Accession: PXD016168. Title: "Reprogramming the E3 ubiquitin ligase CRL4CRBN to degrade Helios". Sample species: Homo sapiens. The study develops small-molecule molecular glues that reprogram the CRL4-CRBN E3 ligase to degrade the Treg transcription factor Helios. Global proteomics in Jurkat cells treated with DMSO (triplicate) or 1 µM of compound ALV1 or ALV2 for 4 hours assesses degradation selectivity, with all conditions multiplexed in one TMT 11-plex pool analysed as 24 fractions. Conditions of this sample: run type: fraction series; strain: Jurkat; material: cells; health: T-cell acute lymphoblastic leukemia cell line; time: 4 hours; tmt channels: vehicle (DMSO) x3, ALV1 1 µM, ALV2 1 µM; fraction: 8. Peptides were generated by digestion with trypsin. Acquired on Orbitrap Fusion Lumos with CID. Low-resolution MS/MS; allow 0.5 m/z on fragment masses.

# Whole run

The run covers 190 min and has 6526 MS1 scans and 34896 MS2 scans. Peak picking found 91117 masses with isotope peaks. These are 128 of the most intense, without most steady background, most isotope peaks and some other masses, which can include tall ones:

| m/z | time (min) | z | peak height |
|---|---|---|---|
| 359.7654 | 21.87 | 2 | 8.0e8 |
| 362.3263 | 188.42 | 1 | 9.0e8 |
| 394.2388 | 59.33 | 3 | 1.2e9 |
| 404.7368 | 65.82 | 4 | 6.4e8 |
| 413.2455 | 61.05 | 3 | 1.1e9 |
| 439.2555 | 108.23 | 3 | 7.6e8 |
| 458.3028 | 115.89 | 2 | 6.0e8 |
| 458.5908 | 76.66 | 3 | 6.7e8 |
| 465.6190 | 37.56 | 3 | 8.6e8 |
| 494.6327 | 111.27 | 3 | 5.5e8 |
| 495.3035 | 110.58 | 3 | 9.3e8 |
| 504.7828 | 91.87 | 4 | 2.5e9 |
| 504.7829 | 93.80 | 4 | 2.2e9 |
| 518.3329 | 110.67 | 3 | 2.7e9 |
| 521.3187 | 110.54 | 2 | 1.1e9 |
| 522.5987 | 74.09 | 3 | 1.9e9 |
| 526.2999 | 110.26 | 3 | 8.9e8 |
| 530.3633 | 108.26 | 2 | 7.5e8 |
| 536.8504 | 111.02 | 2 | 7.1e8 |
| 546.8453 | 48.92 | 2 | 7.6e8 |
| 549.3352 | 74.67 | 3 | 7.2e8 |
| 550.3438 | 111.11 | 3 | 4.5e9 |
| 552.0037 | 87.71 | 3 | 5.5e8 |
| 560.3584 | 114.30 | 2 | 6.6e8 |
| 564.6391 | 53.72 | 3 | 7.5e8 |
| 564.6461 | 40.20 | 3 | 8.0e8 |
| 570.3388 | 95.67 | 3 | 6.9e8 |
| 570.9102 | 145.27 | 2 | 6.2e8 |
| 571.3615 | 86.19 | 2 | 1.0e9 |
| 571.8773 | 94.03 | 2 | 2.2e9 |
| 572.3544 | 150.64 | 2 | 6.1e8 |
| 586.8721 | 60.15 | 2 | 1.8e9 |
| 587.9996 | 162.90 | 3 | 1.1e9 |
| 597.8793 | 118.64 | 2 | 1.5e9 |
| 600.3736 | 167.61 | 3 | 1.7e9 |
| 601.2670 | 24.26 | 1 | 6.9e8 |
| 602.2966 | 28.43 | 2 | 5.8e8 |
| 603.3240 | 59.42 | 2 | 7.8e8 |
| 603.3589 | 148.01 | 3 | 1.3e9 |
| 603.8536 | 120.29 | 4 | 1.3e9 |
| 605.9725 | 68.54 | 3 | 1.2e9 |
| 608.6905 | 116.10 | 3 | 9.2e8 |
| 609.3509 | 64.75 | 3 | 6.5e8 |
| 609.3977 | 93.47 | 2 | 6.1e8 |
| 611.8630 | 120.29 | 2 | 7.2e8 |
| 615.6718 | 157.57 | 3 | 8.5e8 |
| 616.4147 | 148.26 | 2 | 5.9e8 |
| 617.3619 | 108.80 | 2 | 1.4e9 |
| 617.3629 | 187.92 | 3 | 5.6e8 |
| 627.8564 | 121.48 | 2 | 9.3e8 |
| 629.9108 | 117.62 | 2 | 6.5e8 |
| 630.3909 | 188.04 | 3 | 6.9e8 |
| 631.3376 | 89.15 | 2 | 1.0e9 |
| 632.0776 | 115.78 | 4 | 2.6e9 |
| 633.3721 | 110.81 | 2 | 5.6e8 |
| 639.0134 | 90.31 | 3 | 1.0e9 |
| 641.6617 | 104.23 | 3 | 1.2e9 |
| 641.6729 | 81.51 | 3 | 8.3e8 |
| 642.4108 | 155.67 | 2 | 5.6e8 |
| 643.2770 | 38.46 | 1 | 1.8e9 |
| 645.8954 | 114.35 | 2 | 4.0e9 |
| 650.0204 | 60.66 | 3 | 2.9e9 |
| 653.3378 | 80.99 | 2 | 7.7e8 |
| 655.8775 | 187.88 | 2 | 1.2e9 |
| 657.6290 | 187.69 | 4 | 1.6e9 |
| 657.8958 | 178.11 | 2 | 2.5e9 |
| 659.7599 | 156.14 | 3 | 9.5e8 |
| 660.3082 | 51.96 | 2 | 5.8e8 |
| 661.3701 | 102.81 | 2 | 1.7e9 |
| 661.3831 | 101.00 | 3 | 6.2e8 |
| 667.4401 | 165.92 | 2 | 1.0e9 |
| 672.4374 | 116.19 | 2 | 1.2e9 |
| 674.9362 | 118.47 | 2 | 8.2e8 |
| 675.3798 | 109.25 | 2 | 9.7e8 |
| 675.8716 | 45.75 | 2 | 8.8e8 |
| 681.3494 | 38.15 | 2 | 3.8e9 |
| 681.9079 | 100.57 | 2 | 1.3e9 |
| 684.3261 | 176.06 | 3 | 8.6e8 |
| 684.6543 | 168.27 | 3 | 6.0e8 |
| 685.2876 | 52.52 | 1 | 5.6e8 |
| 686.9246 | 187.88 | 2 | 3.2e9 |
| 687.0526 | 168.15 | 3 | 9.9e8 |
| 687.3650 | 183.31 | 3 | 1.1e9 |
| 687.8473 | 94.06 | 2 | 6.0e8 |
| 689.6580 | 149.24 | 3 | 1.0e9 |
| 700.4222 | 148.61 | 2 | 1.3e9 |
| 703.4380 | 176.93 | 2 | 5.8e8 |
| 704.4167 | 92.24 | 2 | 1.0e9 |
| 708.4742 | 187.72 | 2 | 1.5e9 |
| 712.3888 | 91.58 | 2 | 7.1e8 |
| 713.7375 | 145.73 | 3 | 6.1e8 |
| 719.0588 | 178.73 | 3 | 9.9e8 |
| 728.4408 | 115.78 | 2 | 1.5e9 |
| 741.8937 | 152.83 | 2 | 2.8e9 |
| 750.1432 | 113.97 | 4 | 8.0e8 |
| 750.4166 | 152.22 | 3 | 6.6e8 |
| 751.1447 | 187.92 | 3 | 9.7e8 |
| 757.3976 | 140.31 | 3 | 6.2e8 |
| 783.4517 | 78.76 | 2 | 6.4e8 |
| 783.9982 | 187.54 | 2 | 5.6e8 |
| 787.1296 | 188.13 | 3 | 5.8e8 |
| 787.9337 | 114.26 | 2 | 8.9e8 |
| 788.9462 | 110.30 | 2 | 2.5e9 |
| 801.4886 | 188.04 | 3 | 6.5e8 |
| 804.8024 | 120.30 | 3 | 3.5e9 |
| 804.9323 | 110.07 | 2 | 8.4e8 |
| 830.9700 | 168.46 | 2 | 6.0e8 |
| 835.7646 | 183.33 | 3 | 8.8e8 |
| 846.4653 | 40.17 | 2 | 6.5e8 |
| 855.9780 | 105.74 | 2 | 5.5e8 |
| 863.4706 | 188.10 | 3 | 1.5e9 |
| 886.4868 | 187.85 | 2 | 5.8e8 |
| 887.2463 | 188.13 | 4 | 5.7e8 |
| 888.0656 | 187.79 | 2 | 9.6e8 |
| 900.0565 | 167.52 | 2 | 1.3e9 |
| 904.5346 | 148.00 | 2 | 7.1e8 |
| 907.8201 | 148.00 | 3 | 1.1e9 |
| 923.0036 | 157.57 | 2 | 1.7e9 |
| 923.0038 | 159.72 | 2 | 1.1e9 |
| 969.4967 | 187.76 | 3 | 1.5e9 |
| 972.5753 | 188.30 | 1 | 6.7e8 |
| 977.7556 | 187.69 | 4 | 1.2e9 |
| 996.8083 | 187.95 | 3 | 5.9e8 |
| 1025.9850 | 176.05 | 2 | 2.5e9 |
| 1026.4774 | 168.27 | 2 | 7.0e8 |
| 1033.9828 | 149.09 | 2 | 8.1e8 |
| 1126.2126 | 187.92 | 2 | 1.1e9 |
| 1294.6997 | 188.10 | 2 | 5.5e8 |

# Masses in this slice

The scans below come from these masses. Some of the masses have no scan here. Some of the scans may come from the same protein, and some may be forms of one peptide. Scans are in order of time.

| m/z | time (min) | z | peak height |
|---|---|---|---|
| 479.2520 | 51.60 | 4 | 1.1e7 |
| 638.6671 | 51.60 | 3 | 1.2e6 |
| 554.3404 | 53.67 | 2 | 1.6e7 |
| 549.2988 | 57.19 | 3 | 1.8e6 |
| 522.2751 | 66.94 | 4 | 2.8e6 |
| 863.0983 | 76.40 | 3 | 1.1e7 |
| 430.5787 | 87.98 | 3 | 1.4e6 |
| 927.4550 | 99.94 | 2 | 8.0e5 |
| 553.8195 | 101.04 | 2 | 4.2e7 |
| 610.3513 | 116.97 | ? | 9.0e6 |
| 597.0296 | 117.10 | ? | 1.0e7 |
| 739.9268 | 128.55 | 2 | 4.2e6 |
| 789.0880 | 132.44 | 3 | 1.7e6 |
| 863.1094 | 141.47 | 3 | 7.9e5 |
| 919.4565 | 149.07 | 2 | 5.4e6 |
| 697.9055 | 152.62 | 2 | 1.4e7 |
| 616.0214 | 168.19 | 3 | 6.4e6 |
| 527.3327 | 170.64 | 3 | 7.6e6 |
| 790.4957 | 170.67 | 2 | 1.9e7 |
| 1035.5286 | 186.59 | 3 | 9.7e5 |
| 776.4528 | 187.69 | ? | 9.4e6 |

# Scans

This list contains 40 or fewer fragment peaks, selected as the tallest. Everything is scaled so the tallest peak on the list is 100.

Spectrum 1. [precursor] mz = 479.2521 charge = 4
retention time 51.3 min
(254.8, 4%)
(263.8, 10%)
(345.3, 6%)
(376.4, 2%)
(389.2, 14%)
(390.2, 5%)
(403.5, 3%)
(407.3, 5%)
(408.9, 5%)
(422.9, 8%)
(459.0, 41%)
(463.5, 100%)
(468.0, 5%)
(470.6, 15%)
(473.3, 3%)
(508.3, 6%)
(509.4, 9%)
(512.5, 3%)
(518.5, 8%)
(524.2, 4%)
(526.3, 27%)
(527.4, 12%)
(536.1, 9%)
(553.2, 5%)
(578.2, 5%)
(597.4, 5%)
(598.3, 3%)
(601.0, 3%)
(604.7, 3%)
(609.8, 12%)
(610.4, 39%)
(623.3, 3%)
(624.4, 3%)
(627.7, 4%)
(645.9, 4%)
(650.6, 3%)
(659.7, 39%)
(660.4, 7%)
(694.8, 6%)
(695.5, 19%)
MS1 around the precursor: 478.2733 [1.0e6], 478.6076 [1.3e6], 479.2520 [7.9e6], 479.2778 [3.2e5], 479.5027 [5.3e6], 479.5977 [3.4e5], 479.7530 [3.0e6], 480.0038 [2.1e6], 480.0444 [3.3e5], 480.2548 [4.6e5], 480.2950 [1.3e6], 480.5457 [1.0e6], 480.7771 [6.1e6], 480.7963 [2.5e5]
Shortlist:
1. (+229.16)-DQM(+15.99)SHLFNVAHTLR: 99%
Source protein: Multifunctional protein CAD (CAD, P27708)
Fragment matches:
y4 2+	263.8
b1	345.3
y3	389.2
y3 isotope	390.2
b5 2+	422.9
b2	473.3
y4-H2O	508.3
b11 3+ or y4-NH3	509.4
y4	526.3
y4 isotope	527.4
y9 2+	536.1
y5	597.4
b8 2+	609.8
b9 2+	659.7

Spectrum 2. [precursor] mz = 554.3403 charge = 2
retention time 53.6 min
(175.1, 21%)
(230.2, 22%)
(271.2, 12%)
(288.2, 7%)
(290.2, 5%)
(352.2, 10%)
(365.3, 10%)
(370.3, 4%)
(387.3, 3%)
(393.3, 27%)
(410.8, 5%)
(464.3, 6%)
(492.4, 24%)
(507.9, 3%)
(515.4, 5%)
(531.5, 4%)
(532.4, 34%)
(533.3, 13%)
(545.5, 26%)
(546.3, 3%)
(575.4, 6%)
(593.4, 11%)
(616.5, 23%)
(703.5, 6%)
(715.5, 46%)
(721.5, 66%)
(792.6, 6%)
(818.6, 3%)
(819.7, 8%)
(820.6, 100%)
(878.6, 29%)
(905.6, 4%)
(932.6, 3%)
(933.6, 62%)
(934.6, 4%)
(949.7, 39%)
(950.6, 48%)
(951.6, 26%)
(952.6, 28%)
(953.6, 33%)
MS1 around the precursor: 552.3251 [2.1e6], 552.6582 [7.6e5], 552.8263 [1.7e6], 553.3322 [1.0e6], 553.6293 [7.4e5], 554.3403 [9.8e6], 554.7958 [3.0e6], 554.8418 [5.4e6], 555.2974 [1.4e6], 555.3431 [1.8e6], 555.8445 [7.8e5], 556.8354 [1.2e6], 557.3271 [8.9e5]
Shortlist:
1. (+229.16)-YVTQVIR: 99%
Source protein: Multifunctional protein CAD (CAD, P27708)
Fragment matches:
y1	175.1
y2-NH3	271.2
y2	288.2
a1	365.3
y3-NH3	370.3
y3	387.3
b1	393.3
a2	464.3
b2	492.4
y4	515.4
precursor-H2O 2+	545.5
b3-H2O	575.4
b3	593.4
y5	616.5
b4-H2O	703.5
y6	715.5
b4	721.5
a5	792.6
b5	820.6
a6	905.6
b6	933.6
b6 isotope	934.6

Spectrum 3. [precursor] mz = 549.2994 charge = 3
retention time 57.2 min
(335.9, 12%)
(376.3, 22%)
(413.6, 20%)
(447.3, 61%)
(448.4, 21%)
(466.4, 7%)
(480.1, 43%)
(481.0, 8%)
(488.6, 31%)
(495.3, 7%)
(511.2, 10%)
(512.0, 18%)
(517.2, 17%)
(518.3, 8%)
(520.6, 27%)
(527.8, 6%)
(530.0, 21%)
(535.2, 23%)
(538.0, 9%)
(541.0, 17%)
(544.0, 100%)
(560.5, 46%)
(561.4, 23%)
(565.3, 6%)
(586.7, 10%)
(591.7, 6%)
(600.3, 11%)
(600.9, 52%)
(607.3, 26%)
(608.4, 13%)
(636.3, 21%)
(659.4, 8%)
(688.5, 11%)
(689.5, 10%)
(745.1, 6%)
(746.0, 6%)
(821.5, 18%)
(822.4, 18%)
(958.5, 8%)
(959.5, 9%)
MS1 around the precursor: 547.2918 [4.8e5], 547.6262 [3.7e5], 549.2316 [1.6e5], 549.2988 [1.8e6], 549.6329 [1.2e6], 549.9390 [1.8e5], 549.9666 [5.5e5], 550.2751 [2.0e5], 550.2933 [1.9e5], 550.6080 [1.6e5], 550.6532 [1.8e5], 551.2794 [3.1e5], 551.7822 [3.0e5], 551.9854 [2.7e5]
Shortlist:
1. (+229.16)-MMDVDHQIAK(+229.16): 99%
Source protein: T-complex protein 1 subunit epsilon (CCT5, P48643)
Fragment matches:
y1	376.3
y5 2+	413.6
y2	447.3
y2 isotope	448.4
b6 2+	480.1
y7 2+	520.6
b7 2+	544.0
y3	560.5
y3 isotope	561.4
b8 2+	600.3
b3	607.3
b3 isotope	608.4
b9 2+	636.3
y4	688.5
b5	821.5
b6	958.5

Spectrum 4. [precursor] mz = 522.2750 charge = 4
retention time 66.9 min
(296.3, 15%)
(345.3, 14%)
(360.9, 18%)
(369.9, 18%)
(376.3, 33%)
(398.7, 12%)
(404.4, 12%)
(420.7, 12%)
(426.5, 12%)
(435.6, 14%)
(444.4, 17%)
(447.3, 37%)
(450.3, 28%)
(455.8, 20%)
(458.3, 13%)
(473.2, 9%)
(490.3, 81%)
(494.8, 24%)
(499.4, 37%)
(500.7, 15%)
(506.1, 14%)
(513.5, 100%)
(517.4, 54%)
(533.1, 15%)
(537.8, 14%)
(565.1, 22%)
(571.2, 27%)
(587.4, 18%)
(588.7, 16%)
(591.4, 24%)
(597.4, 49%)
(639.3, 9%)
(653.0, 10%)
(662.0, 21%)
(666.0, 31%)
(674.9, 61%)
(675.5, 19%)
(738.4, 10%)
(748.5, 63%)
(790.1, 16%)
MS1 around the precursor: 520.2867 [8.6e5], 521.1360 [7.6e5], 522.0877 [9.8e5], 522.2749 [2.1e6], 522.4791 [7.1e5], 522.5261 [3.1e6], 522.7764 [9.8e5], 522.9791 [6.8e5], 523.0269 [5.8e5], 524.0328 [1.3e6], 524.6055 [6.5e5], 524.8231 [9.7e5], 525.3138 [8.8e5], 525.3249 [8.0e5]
Shortlist:
1. (+229.16)-LDEWHEHTAFTNK(+229.16): 99%
Source protein: Cap-specific mRNA (nucleoside-2'-O-)-methyltransferase 2 (CMTR2, Q8IYT2)
Fragment matches:
y3 2+	296.3
y4 2+	369.9
y1	376.3
y6 2+ or b5 2+	455.8
b2	458.3
y2	490.3
b10 3+	499.4
b3	587.4
b7 2+ or y8 2+	588.7
y3	591.4
b8 2+	639.3
b9-H2O 2+	666.0
b9 2+	674.9
y4	738.4
b10 2+	748.5
b11-H2O 2+	790.1

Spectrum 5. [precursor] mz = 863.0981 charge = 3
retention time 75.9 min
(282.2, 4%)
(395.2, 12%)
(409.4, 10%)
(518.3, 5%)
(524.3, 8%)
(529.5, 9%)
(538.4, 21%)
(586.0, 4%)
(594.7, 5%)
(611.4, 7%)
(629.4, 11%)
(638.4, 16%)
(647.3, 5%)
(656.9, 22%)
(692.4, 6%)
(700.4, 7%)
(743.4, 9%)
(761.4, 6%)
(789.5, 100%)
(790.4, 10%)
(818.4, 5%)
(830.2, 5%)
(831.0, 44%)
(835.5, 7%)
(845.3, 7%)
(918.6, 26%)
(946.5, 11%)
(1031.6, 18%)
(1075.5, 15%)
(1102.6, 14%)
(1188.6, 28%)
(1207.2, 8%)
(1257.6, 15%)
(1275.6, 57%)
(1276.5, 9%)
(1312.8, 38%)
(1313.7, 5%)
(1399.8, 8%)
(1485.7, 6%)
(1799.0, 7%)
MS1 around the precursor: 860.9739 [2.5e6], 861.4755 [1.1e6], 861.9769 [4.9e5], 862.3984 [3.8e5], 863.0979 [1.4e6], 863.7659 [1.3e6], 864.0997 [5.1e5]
Shortlist:
1. (+229.16)-C(+57.02)QENGQELSPIALEPGPEPHR: 99%
Source protein: Isoform 2 of Ubiquitin carboxyl-terminal hydrolase 19 (USP19, O94966-2)
Fragment matches:
y7 2+	395.2
y3	409.4
b2	518.3
y4	538.4
b3-H2O	629.4
b9 2+	638.4
b3	647.3
y12 2+	656.9
y6	692.4
y13 2+	700.4
b4-H2O or b11 2+	743.4
b4	761.4
y7	789.5
y7 isotope	790.4
b5	818.4
b13 2+	835.5
y8	918.6
b6	946.5
y9	1031.6
b7	1075.5
y10	1102.6
b8	1188.6
b20 2+	1207.2
b9-H2O	1257.6
b9	1275.6
b9 isotope	1276.5
y12	1312.8
y12 isotope	1313.7
y13	1399.8
b11	1485.7
b14	1799.0

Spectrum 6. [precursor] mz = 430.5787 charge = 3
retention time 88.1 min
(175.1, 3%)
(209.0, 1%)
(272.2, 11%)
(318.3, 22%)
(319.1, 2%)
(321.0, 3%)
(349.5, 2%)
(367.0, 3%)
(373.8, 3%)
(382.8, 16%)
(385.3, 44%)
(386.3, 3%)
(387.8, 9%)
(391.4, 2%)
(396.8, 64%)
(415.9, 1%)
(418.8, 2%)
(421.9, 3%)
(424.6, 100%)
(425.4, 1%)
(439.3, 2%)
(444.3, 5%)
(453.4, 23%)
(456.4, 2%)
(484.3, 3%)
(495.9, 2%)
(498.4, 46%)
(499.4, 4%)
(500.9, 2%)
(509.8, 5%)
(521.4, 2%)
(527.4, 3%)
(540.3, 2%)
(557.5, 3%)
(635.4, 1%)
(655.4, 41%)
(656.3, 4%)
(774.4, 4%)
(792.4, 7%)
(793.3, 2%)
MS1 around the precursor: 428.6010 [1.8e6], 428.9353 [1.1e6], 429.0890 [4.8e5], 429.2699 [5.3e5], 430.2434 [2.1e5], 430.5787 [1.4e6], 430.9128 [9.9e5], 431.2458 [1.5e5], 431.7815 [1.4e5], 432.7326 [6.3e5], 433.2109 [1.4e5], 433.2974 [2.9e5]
Shortlist:
1. (+229.16)-YFDHLIPR: 99%
Source protein: Beta-galactosidase-1-like protein 3 (GLB1L3, Q8NCI6)
Fragment matches:
y1	175.1
y2	272.2
y5 2+	318.3
y3	385.3
y3 isotope	386.3
b4-H2O 2+	387.8
b4 2+	396.8
precursor-H2O 3+	424.6
b5-H2O 2+	444.3
b5 2+	453.4
y4	498.4
y4 isotope	499.4
b6 2+	509.8
b2	540.3
y5	635.4
b3	655.4
b3 isotope	656.3
b4-H2O	774.4
b4	792.4
b4 isotope	793.3

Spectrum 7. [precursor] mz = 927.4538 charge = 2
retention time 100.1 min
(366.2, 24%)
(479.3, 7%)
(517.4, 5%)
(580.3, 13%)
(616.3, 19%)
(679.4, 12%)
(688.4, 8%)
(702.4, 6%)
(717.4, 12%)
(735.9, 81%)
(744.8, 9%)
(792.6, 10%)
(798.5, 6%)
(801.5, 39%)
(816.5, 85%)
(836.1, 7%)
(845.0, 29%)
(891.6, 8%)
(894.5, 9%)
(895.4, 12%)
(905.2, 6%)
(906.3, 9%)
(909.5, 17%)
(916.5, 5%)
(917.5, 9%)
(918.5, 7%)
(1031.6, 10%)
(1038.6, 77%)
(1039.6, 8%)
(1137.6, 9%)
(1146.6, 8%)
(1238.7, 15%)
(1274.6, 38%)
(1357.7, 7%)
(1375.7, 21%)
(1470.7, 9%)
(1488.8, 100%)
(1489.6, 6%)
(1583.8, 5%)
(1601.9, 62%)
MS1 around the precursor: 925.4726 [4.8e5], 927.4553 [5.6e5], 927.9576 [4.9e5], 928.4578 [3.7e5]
Shortlist:
1. (+229.16)-DGDVTVTNDGATILSM(+15.99): 99%
Source protein: T-complex protein 1 subunit epsilon (CCT5, P48643)
Fragment matches:
y3	366.2
y4	479.3
b3	517.4
y5	580.3
b4	616.3
b5	717.4
b6-H2O	798.5
b6	816.5
b7	917.5
b8	1031.6
y10	1038.6
y10 isotope	1039.6
y11	1137.6
b9	1146.6
y12	1238.7
b11	1274.6
b12-H2O	1357.7
b12	1375.7
b13-H2O	1470.7
b13	1488.8
b13 isotope	1489.6
b14-H2O	1583.8
b14	1601.9

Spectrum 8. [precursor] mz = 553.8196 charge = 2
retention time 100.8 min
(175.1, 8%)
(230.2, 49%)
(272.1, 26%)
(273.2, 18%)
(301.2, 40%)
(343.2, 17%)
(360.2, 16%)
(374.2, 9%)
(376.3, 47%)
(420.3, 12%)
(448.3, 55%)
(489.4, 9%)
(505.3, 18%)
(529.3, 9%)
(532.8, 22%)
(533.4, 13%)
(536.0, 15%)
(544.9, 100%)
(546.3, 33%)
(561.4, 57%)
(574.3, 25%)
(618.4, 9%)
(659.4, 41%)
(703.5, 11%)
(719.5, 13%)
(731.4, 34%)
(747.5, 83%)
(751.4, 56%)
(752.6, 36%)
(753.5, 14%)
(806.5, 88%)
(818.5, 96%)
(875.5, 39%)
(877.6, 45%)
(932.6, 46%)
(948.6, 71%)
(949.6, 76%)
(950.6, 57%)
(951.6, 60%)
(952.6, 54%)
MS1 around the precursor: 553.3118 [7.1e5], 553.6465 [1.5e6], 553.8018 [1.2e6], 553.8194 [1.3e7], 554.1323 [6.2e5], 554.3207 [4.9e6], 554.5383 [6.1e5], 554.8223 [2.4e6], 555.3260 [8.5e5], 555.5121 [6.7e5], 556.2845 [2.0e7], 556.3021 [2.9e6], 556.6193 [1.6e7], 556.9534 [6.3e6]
Shortlist:
1. (+229.16)-AFLWAGGR: 99%
Source protein: Heterogeneous nuclear ribonucleoprotein U (HNRNPU, Q00839)
Fragment matches:
y1	175.1
y3-NH3	272.1
b1	301.2
y4-NH3	343.2
y4	360.2
a2	420.3
b2	448.3
y5-NH3	529.3
a3	533.4
precursor-H2O 2+	544.9
y5	546.3
b3	561.4
y6	659.4
a4	719.5
b4	747.5
y7	806.5
b5	818.5
b6	875.5
b7	932.6

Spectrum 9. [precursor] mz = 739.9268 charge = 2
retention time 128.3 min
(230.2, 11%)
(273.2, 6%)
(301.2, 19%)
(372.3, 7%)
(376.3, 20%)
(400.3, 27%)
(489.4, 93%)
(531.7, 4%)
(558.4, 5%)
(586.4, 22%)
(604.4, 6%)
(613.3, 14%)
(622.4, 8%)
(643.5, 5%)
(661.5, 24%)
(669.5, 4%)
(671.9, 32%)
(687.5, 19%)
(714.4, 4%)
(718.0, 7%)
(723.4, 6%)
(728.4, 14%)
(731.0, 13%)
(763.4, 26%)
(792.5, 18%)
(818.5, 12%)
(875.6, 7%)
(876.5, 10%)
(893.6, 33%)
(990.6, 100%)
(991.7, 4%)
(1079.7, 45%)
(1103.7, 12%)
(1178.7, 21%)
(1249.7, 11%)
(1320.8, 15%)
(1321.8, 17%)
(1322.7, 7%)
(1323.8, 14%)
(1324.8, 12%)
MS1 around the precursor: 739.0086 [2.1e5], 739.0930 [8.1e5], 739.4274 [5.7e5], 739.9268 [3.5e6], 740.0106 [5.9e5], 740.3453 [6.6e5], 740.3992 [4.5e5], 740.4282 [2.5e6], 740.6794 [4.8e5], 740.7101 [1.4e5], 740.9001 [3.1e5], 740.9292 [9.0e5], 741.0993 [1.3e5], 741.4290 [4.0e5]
Shortlist:
1. (+229.16)-AVWTMGDIK(+229.16): 99%
Source protein: Katanin p80 WD40 repeat-containing subunit B1 (KATNB1, Q9BVA0)
Fragment matches:
a1	273.2
b1	301.2
a2	372.3
y1	376.3
b2	400.3
y2	489.4
a3	558.4
b3	586.4
y3	604.4
y4-H2O	643.5
y4	661.5
b4-H2O	669.5
b4	687.5
precursor-H2O 2+	731.0
y5	792.5
b5	818.5
y6-NH3	876.5
y6	893.6
b7	990.6
b7 isotope	991.7
y7	1079.7
b8	1103.7
y8	1178.7

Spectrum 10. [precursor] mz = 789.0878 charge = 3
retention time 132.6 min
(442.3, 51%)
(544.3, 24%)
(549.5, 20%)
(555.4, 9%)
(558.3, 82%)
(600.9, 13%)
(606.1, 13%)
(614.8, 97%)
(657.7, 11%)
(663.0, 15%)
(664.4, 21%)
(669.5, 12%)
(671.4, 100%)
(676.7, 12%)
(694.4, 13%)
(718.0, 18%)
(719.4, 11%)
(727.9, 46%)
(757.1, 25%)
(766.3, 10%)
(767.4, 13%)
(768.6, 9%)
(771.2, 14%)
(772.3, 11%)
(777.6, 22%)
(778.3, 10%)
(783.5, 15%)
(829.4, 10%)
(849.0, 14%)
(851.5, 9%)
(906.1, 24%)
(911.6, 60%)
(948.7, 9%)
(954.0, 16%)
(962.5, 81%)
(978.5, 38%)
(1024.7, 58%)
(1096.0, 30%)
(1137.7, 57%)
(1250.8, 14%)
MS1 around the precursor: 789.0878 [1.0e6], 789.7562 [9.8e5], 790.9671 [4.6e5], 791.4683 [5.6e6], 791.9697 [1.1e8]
Shortlist:
1. (+229.16)-GFDDEANHLLLQNNLPAVR: 99%
Source protein: T-complex protein 1 subunit epsilon (CCT5, P48643)
Fragment matches:
y4	442.3
y5	555.4
b8 2+	558.3
b9 2+	614.8
b4	664.4
y6	669.5
b10 2+	671.4
y12 2+	694.4
b11 2+	727.9
y7	783.5
b13 2+	849.0
y15 2+	851.5
b14 2+	906.1
y8	911.6
b15 2+	962.5
b7	978.5
y9	1024.7
b18 2+	1096.0
y10	1137.7
y11	1250.8

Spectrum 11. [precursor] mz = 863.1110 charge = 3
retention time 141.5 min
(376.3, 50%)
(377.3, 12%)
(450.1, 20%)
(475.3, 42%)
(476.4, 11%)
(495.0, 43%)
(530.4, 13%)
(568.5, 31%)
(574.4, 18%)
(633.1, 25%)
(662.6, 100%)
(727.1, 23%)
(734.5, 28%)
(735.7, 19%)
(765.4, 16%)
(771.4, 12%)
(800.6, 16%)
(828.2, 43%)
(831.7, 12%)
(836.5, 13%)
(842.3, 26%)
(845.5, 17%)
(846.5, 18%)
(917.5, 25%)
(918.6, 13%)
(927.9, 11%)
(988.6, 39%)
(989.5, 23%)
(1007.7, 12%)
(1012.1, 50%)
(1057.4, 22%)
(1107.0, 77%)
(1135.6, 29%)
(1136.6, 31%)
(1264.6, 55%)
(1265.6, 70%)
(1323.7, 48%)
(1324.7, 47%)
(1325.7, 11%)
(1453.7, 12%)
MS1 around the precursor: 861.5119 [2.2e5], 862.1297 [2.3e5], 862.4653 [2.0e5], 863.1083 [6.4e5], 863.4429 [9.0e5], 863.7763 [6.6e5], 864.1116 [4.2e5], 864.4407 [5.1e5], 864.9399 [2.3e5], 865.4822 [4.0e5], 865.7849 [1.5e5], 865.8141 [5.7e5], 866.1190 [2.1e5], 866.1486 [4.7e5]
Shortlist:
1. (+229.16)-NSVTGGTAAFEPS(+27.99)VDYC(+57.02)VVK(+229.16): 85%
Source protein: Multifunctional protein CAD (CAD, P27708)
Fragment matches:
y1	376.3
y1 isotope	377.3
y2	475.3
y2 isotope	476.4
b9 2+	495.0
b3	530.4
b10 2+	568.5
y3	574.4
b11 2+	633.1
y9 2+	662.6
y10 2+	727.1
y4	734.5
y11 2+	800.6
b7	846.5
b8	917.5
b8 isotope	918.6
b16 2+	927.9
b9	988.6
b9 isotope	989.5
b17 2+	1007.7
b18 2+	1057.4
b19 2+	1107.0
b10	1135.6
b11	1264.6
y9	1323.7
y9 isotope	1324.7

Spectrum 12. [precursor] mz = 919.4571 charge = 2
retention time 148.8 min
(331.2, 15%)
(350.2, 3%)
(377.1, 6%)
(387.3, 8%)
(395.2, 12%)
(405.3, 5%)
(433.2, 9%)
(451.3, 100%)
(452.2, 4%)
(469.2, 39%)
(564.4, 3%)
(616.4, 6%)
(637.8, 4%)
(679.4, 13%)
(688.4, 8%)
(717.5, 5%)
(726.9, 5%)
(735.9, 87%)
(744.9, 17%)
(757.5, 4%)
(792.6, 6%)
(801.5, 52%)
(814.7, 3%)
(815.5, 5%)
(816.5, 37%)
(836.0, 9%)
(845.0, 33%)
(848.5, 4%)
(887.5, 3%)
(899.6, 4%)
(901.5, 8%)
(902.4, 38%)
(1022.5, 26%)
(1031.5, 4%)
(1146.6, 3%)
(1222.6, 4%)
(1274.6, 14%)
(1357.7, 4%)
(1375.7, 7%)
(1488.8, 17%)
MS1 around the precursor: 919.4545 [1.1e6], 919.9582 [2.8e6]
Compared with scan 7, the neutral mass is about 15.99 Da lighter. The peaks in common include that scan's b4, b5, b6, b8, b9, b11, b12 and b13. Shifted by that mass: scan 7's y3 to 350.2, y5 to 564.4, y10 to 1022.5, y12 to 1222.6.
Shortlist:
1. (+229.16)-DGDVTVTNDGATILSM: 99%
Source protein: T-complex protein 1 subunit epsilon (CCT5, P48643)
Fragment matches:
y3	350.2
y5	564.4
b4	616.4
b5	717.5
b6	816.5
b7-H2O	899.6
y10	1022.5
b8	1031.5
b9	1146.6
y12	1222.6
b11	1274.6
b12-H2O	1357.7
b12	1375.7
b13	1488.8

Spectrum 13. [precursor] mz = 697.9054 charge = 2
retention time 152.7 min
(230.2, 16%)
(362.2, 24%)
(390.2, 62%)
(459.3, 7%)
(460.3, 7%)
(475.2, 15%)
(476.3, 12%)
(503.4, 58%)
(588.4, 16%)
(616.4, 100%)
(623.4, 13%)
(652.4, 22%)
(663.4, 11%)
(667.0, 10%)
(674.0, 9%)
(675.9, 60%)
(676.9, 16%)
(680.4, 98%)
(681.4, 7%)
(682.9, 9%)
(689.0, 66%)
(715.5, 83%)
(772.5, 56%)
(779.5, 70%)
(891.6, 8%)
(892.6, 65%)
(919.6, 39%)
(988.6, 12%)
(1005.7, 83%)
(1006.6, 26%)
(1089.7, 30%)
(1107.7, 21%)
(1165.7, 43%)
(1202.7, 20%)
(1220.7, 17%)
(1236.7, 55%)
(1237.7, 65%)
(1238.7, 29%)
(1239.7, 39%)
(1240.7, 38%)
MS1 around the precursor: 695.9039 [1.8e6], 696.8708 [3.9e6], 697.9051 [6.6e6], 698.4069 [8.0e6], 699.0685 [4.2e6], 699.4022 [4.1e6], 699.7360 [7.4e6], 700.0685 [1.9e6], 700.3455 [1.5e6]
Shortlist:
1. (+229.16)-C(+57.02)LLVGFSTLR: 99%
Source protein: Cap-specific mRNA (nucleoside-2'-O-)-methyltransferase 2 (CMTR2, Q8IYT2)
Fragment matches:
a1	362.2
b1	390.2
y4-NH3	459.3
b6 2+	460.3
a2	475.2
y4	476.3
b2	503.4
a3	588.4
b3	616.4
y5	623.4
y6-NH3	663.4
y6	680.4
y6 isotope	681.4
precursor-H2O 2+	689.0
b4	715.5
b5	772.5
y7	779.5
a6	891.6
y8	892.6
b6	919.6
b7-H2O or y9-NH3	988.6
y9	1005.7
b7	1006.6
b8-H2O	1089.7
b8	1107.7
b9-H2O	1202.7
b9	1220.7

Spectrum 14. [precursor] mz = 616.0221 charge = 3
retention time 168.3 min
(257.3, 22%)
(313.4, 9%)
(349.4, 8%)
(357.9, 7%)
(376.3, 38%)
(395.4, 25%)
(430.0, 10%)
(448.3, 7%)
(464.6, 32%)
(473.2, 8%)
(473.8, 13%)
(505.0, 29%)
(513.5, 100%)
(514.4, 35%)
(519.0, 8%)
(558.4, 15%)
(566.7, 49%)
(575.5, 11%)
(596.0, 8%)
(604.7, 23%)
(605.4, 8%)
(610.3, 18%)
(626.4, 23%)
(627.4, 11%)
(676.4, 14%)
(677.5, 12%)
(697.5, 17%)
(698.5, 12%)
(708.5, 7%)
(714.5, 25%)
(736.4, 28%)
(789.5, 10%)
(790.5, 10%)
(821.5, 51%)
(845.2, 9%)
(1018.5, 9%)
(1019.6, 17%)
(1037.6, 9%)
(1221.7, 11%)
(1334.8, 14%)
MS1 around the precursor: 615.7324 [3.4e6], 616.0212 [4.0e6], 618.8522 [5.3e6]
Shortlist:
1. (+229.16)-AFPMLC(+57.02)SLALHK(+229.16): 99%
Source protein: Ras-responsive element-binding protein 1 (RREB1, Q92766)
Fragment matches:
y2 2+	257.3
y4 2+	349.4
y1	376.3
b5 2+	395.4
b2	448.3
y2	513.5
y2 isotope	514.4
b7 2+	519.0
b8-H2O 2+	566.7
b8 2+	575.5
precursor-H2O 3+	610.3
y3	626.4
y3 isotope	627.4
b4	676.4
y4	697.5
b11 2+	736.4
b5	789.5
b7-H2O	1018.5

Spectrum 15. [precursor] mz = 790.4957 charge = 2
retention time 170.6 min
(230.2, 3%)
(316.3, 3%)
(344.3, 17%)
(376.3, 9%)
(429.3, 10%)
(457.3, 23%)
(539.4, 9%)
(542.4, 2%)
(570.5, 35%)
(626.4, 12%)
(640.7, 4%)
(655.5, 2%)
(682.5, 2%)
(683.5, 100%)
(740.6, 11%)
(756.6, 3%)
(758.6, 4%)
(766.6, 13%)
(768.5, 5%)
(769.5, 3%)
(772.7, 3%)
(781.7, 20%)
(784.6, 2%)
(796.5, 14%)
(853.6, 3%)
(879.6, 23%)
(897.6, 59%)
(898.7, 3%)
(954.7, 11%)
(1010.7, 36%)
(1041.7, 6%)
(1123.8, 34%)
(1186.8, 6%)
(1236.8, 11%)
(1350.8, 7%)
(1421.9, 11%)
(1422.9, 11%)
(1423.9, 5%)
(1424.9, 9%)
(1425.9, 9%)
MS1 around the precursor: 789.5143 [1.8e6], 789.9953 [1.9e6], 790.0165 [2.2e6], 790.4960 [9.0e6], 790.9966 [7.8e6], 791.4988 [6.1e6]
Shortlist:
1. (+229.16)-NILLTIGSYK(+229.16): 99%
Source protein: Multifunctional protein CAD (CAD, P27708)
Fragment matches:
a1	316.3
b1	344.3
y1	376.3
a2	429.3
b2	457.3
y2	539.4
a3	542.4
b3	570.5
y3	626.4
a4	655.5
b4 or y4	683.5
a5	756.6
b5-H2O	766.6
precursor-H2O 2+	781.7
b5	784.6
y5	796.5
b6-H2O	879.6
y6	897.6
y6 isotope	898.7
b7	954.7
y7	1010.7
b8	1041.7
y8	1123.8
b9-H2O	1186.8
y9	1236.8

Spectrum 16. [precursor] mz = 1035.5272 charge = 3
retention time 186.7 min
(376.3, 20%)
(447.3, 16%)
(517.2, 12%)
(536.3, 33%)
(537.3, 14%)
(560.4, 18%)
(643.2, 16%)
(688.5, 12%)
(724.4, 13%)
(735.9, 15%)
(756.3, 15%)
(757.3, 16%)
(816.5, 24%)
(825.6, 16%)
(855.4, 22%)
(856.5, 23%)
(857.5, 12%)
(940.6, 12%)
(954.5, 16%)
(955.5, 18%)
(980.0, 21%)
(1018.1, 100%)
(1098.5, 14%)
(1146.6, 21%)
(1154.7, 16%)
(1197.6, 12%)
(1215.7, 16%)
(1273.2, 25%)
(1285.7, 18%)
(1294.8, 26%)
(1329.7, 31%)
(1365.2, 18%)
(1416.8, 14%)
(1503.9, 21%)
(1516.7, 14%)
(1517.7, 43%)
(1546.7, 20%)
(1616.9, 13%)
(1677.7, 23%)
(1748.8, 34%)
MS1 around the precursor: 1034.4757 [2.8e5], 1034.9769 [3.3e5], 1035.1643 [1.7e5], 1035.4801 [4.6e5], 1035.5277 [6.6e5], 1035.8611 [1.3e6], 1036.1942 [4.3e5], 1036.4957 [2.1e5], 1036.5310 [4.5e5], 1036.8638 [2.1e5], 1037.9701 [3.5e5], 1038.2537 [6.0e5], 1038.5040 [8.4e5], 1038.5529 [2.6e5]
Compared with scan 12, the neutral mass is about 1266.66 Da heavier. The peaks in common include scan 12's b6 and b9. Shifted by that mass: that scan's y3 to 1616.9 (y12 here).
Shortlist:
1. (+229.16)-DGDVTVTNDGATILSMMDVDHQIAK(+229.16): 99%
Source protein: T-complex protein 1 subunit epsilon (CCT5, P48643)
Fragment matches:
y1	376.3
y2	447.3
b3	517.2
y3	560.4
y4 or b12 2+	688.5
b13-H2O 2+	735.9
b6	816.5
y5	825.6
y13-H2O 2+	856.5
y6	940.6
y16 2+	980.0
b9	1146.6
y8	1154.7
b22 2+	1273.2
y9	1285.7
y22 2+	1294.8
b23 2+	1329.7
b24 2+	1365.2
y10	1416.8
y11	1503.9
y12	1616.9

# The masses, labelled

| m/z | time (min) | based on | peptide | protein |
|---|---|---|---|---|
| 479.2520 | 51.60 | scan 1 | (+229.16)-DQM(+15.99)SHLFNVAHTLR | CAD |
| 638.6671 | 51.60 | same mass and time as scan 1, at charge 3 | (+229.16)-DQM(+15.99)SHLFNVAHTLR | CAD |
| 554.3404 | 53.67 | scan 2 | (+229.16)-YVTQVIR | CAD |
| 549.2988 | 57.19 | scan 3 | (+229.16)-MMDVDHQIAK(+229.16) | CCT5 |
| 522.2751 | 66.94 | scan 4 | (+229.16)-LDEWHEHTAFTNK(+229.16) | CMTR2 |
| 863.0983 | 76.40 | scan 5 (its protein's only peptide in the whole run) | (+229.16)-C(+57.02)QENGQELSPIALEPGPEPHR | USP19 (rests on one peptide) |
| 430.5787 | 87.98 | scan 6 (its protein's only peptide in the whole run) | (+229.16)-YFDHLIPR | GLB1L3 (rests on one peptide) |
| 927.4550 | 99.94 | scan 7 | (+229.16)-DGDVTVTNDGATILSM(+15.99) | CCT5 |
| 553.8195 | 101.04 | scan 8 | (+229.16)-AFLWAGGR | HNRNPU |
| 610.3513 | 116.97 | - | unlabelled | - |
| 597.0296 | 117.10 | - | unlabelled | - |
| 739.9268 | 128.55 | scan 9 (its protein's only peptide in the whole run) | (+229.16)-AVWTMGDIK(+229.16) | KATNB1 (rests on one peptide) |
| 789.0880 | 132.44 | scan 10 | (+229.16)-GFDDEANHLLLQNNLPAVR | CCT5 |
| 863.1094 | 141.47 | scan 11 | (+229.16)-NSVTGGTAAFEPS(+27.99)VDYC(+57.02)VVK(+229.16) | CAD |
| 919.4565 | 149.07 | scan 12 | (+229.16)-DGDVTVTNDGATILSM | CCT5 |
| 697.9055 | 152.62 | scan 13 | (+229.16)-C(+57.02)LLVGFSTLR | CMTR2 |
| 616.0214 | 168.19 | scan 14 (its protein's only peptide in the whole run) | (+229.16)-AFPMLC(+57.02)SLALHK(+229.16) | RREB1 (rests on one peptide) |
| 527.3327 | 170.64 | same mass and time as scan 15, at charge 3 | (+229.16)-NILLTIGSYK(+229.16) | CAD |
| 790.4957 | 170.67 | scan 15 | (+229.16)-NILLTIGSYK(+229.16) | CAD |
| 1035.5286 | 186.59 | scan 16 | (+229.16)-DGDVTVTNDGATILSMMDVDHQIAK(+229.16) | CCT5 |
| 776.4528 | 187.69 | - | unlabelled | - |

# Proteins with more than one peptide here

- Scans 1, 2, 11 and 15: 4 peptides of Multifunctional protein CAD (CAD, P27708). These scans cover residues 459-465, 720-739, 1314-1323 and 1935-1948 of its 2225 residues.
- Scans 3, 7, 10, 12 and 16: 4 peptides of T-complex protein 1 subunit epsilon (CCT5, P48643). These scans cover residues 65-89 and 305-323 of its 541 residues.
- Scans 4 and 13: 2 peptides of Cap-specific mRNA (nucleoside-2'-O-)-methyltransferase 2 (CMTR2, Q8IYT2). These scans cover residues 82-94 and 580-589 of its 770 residues.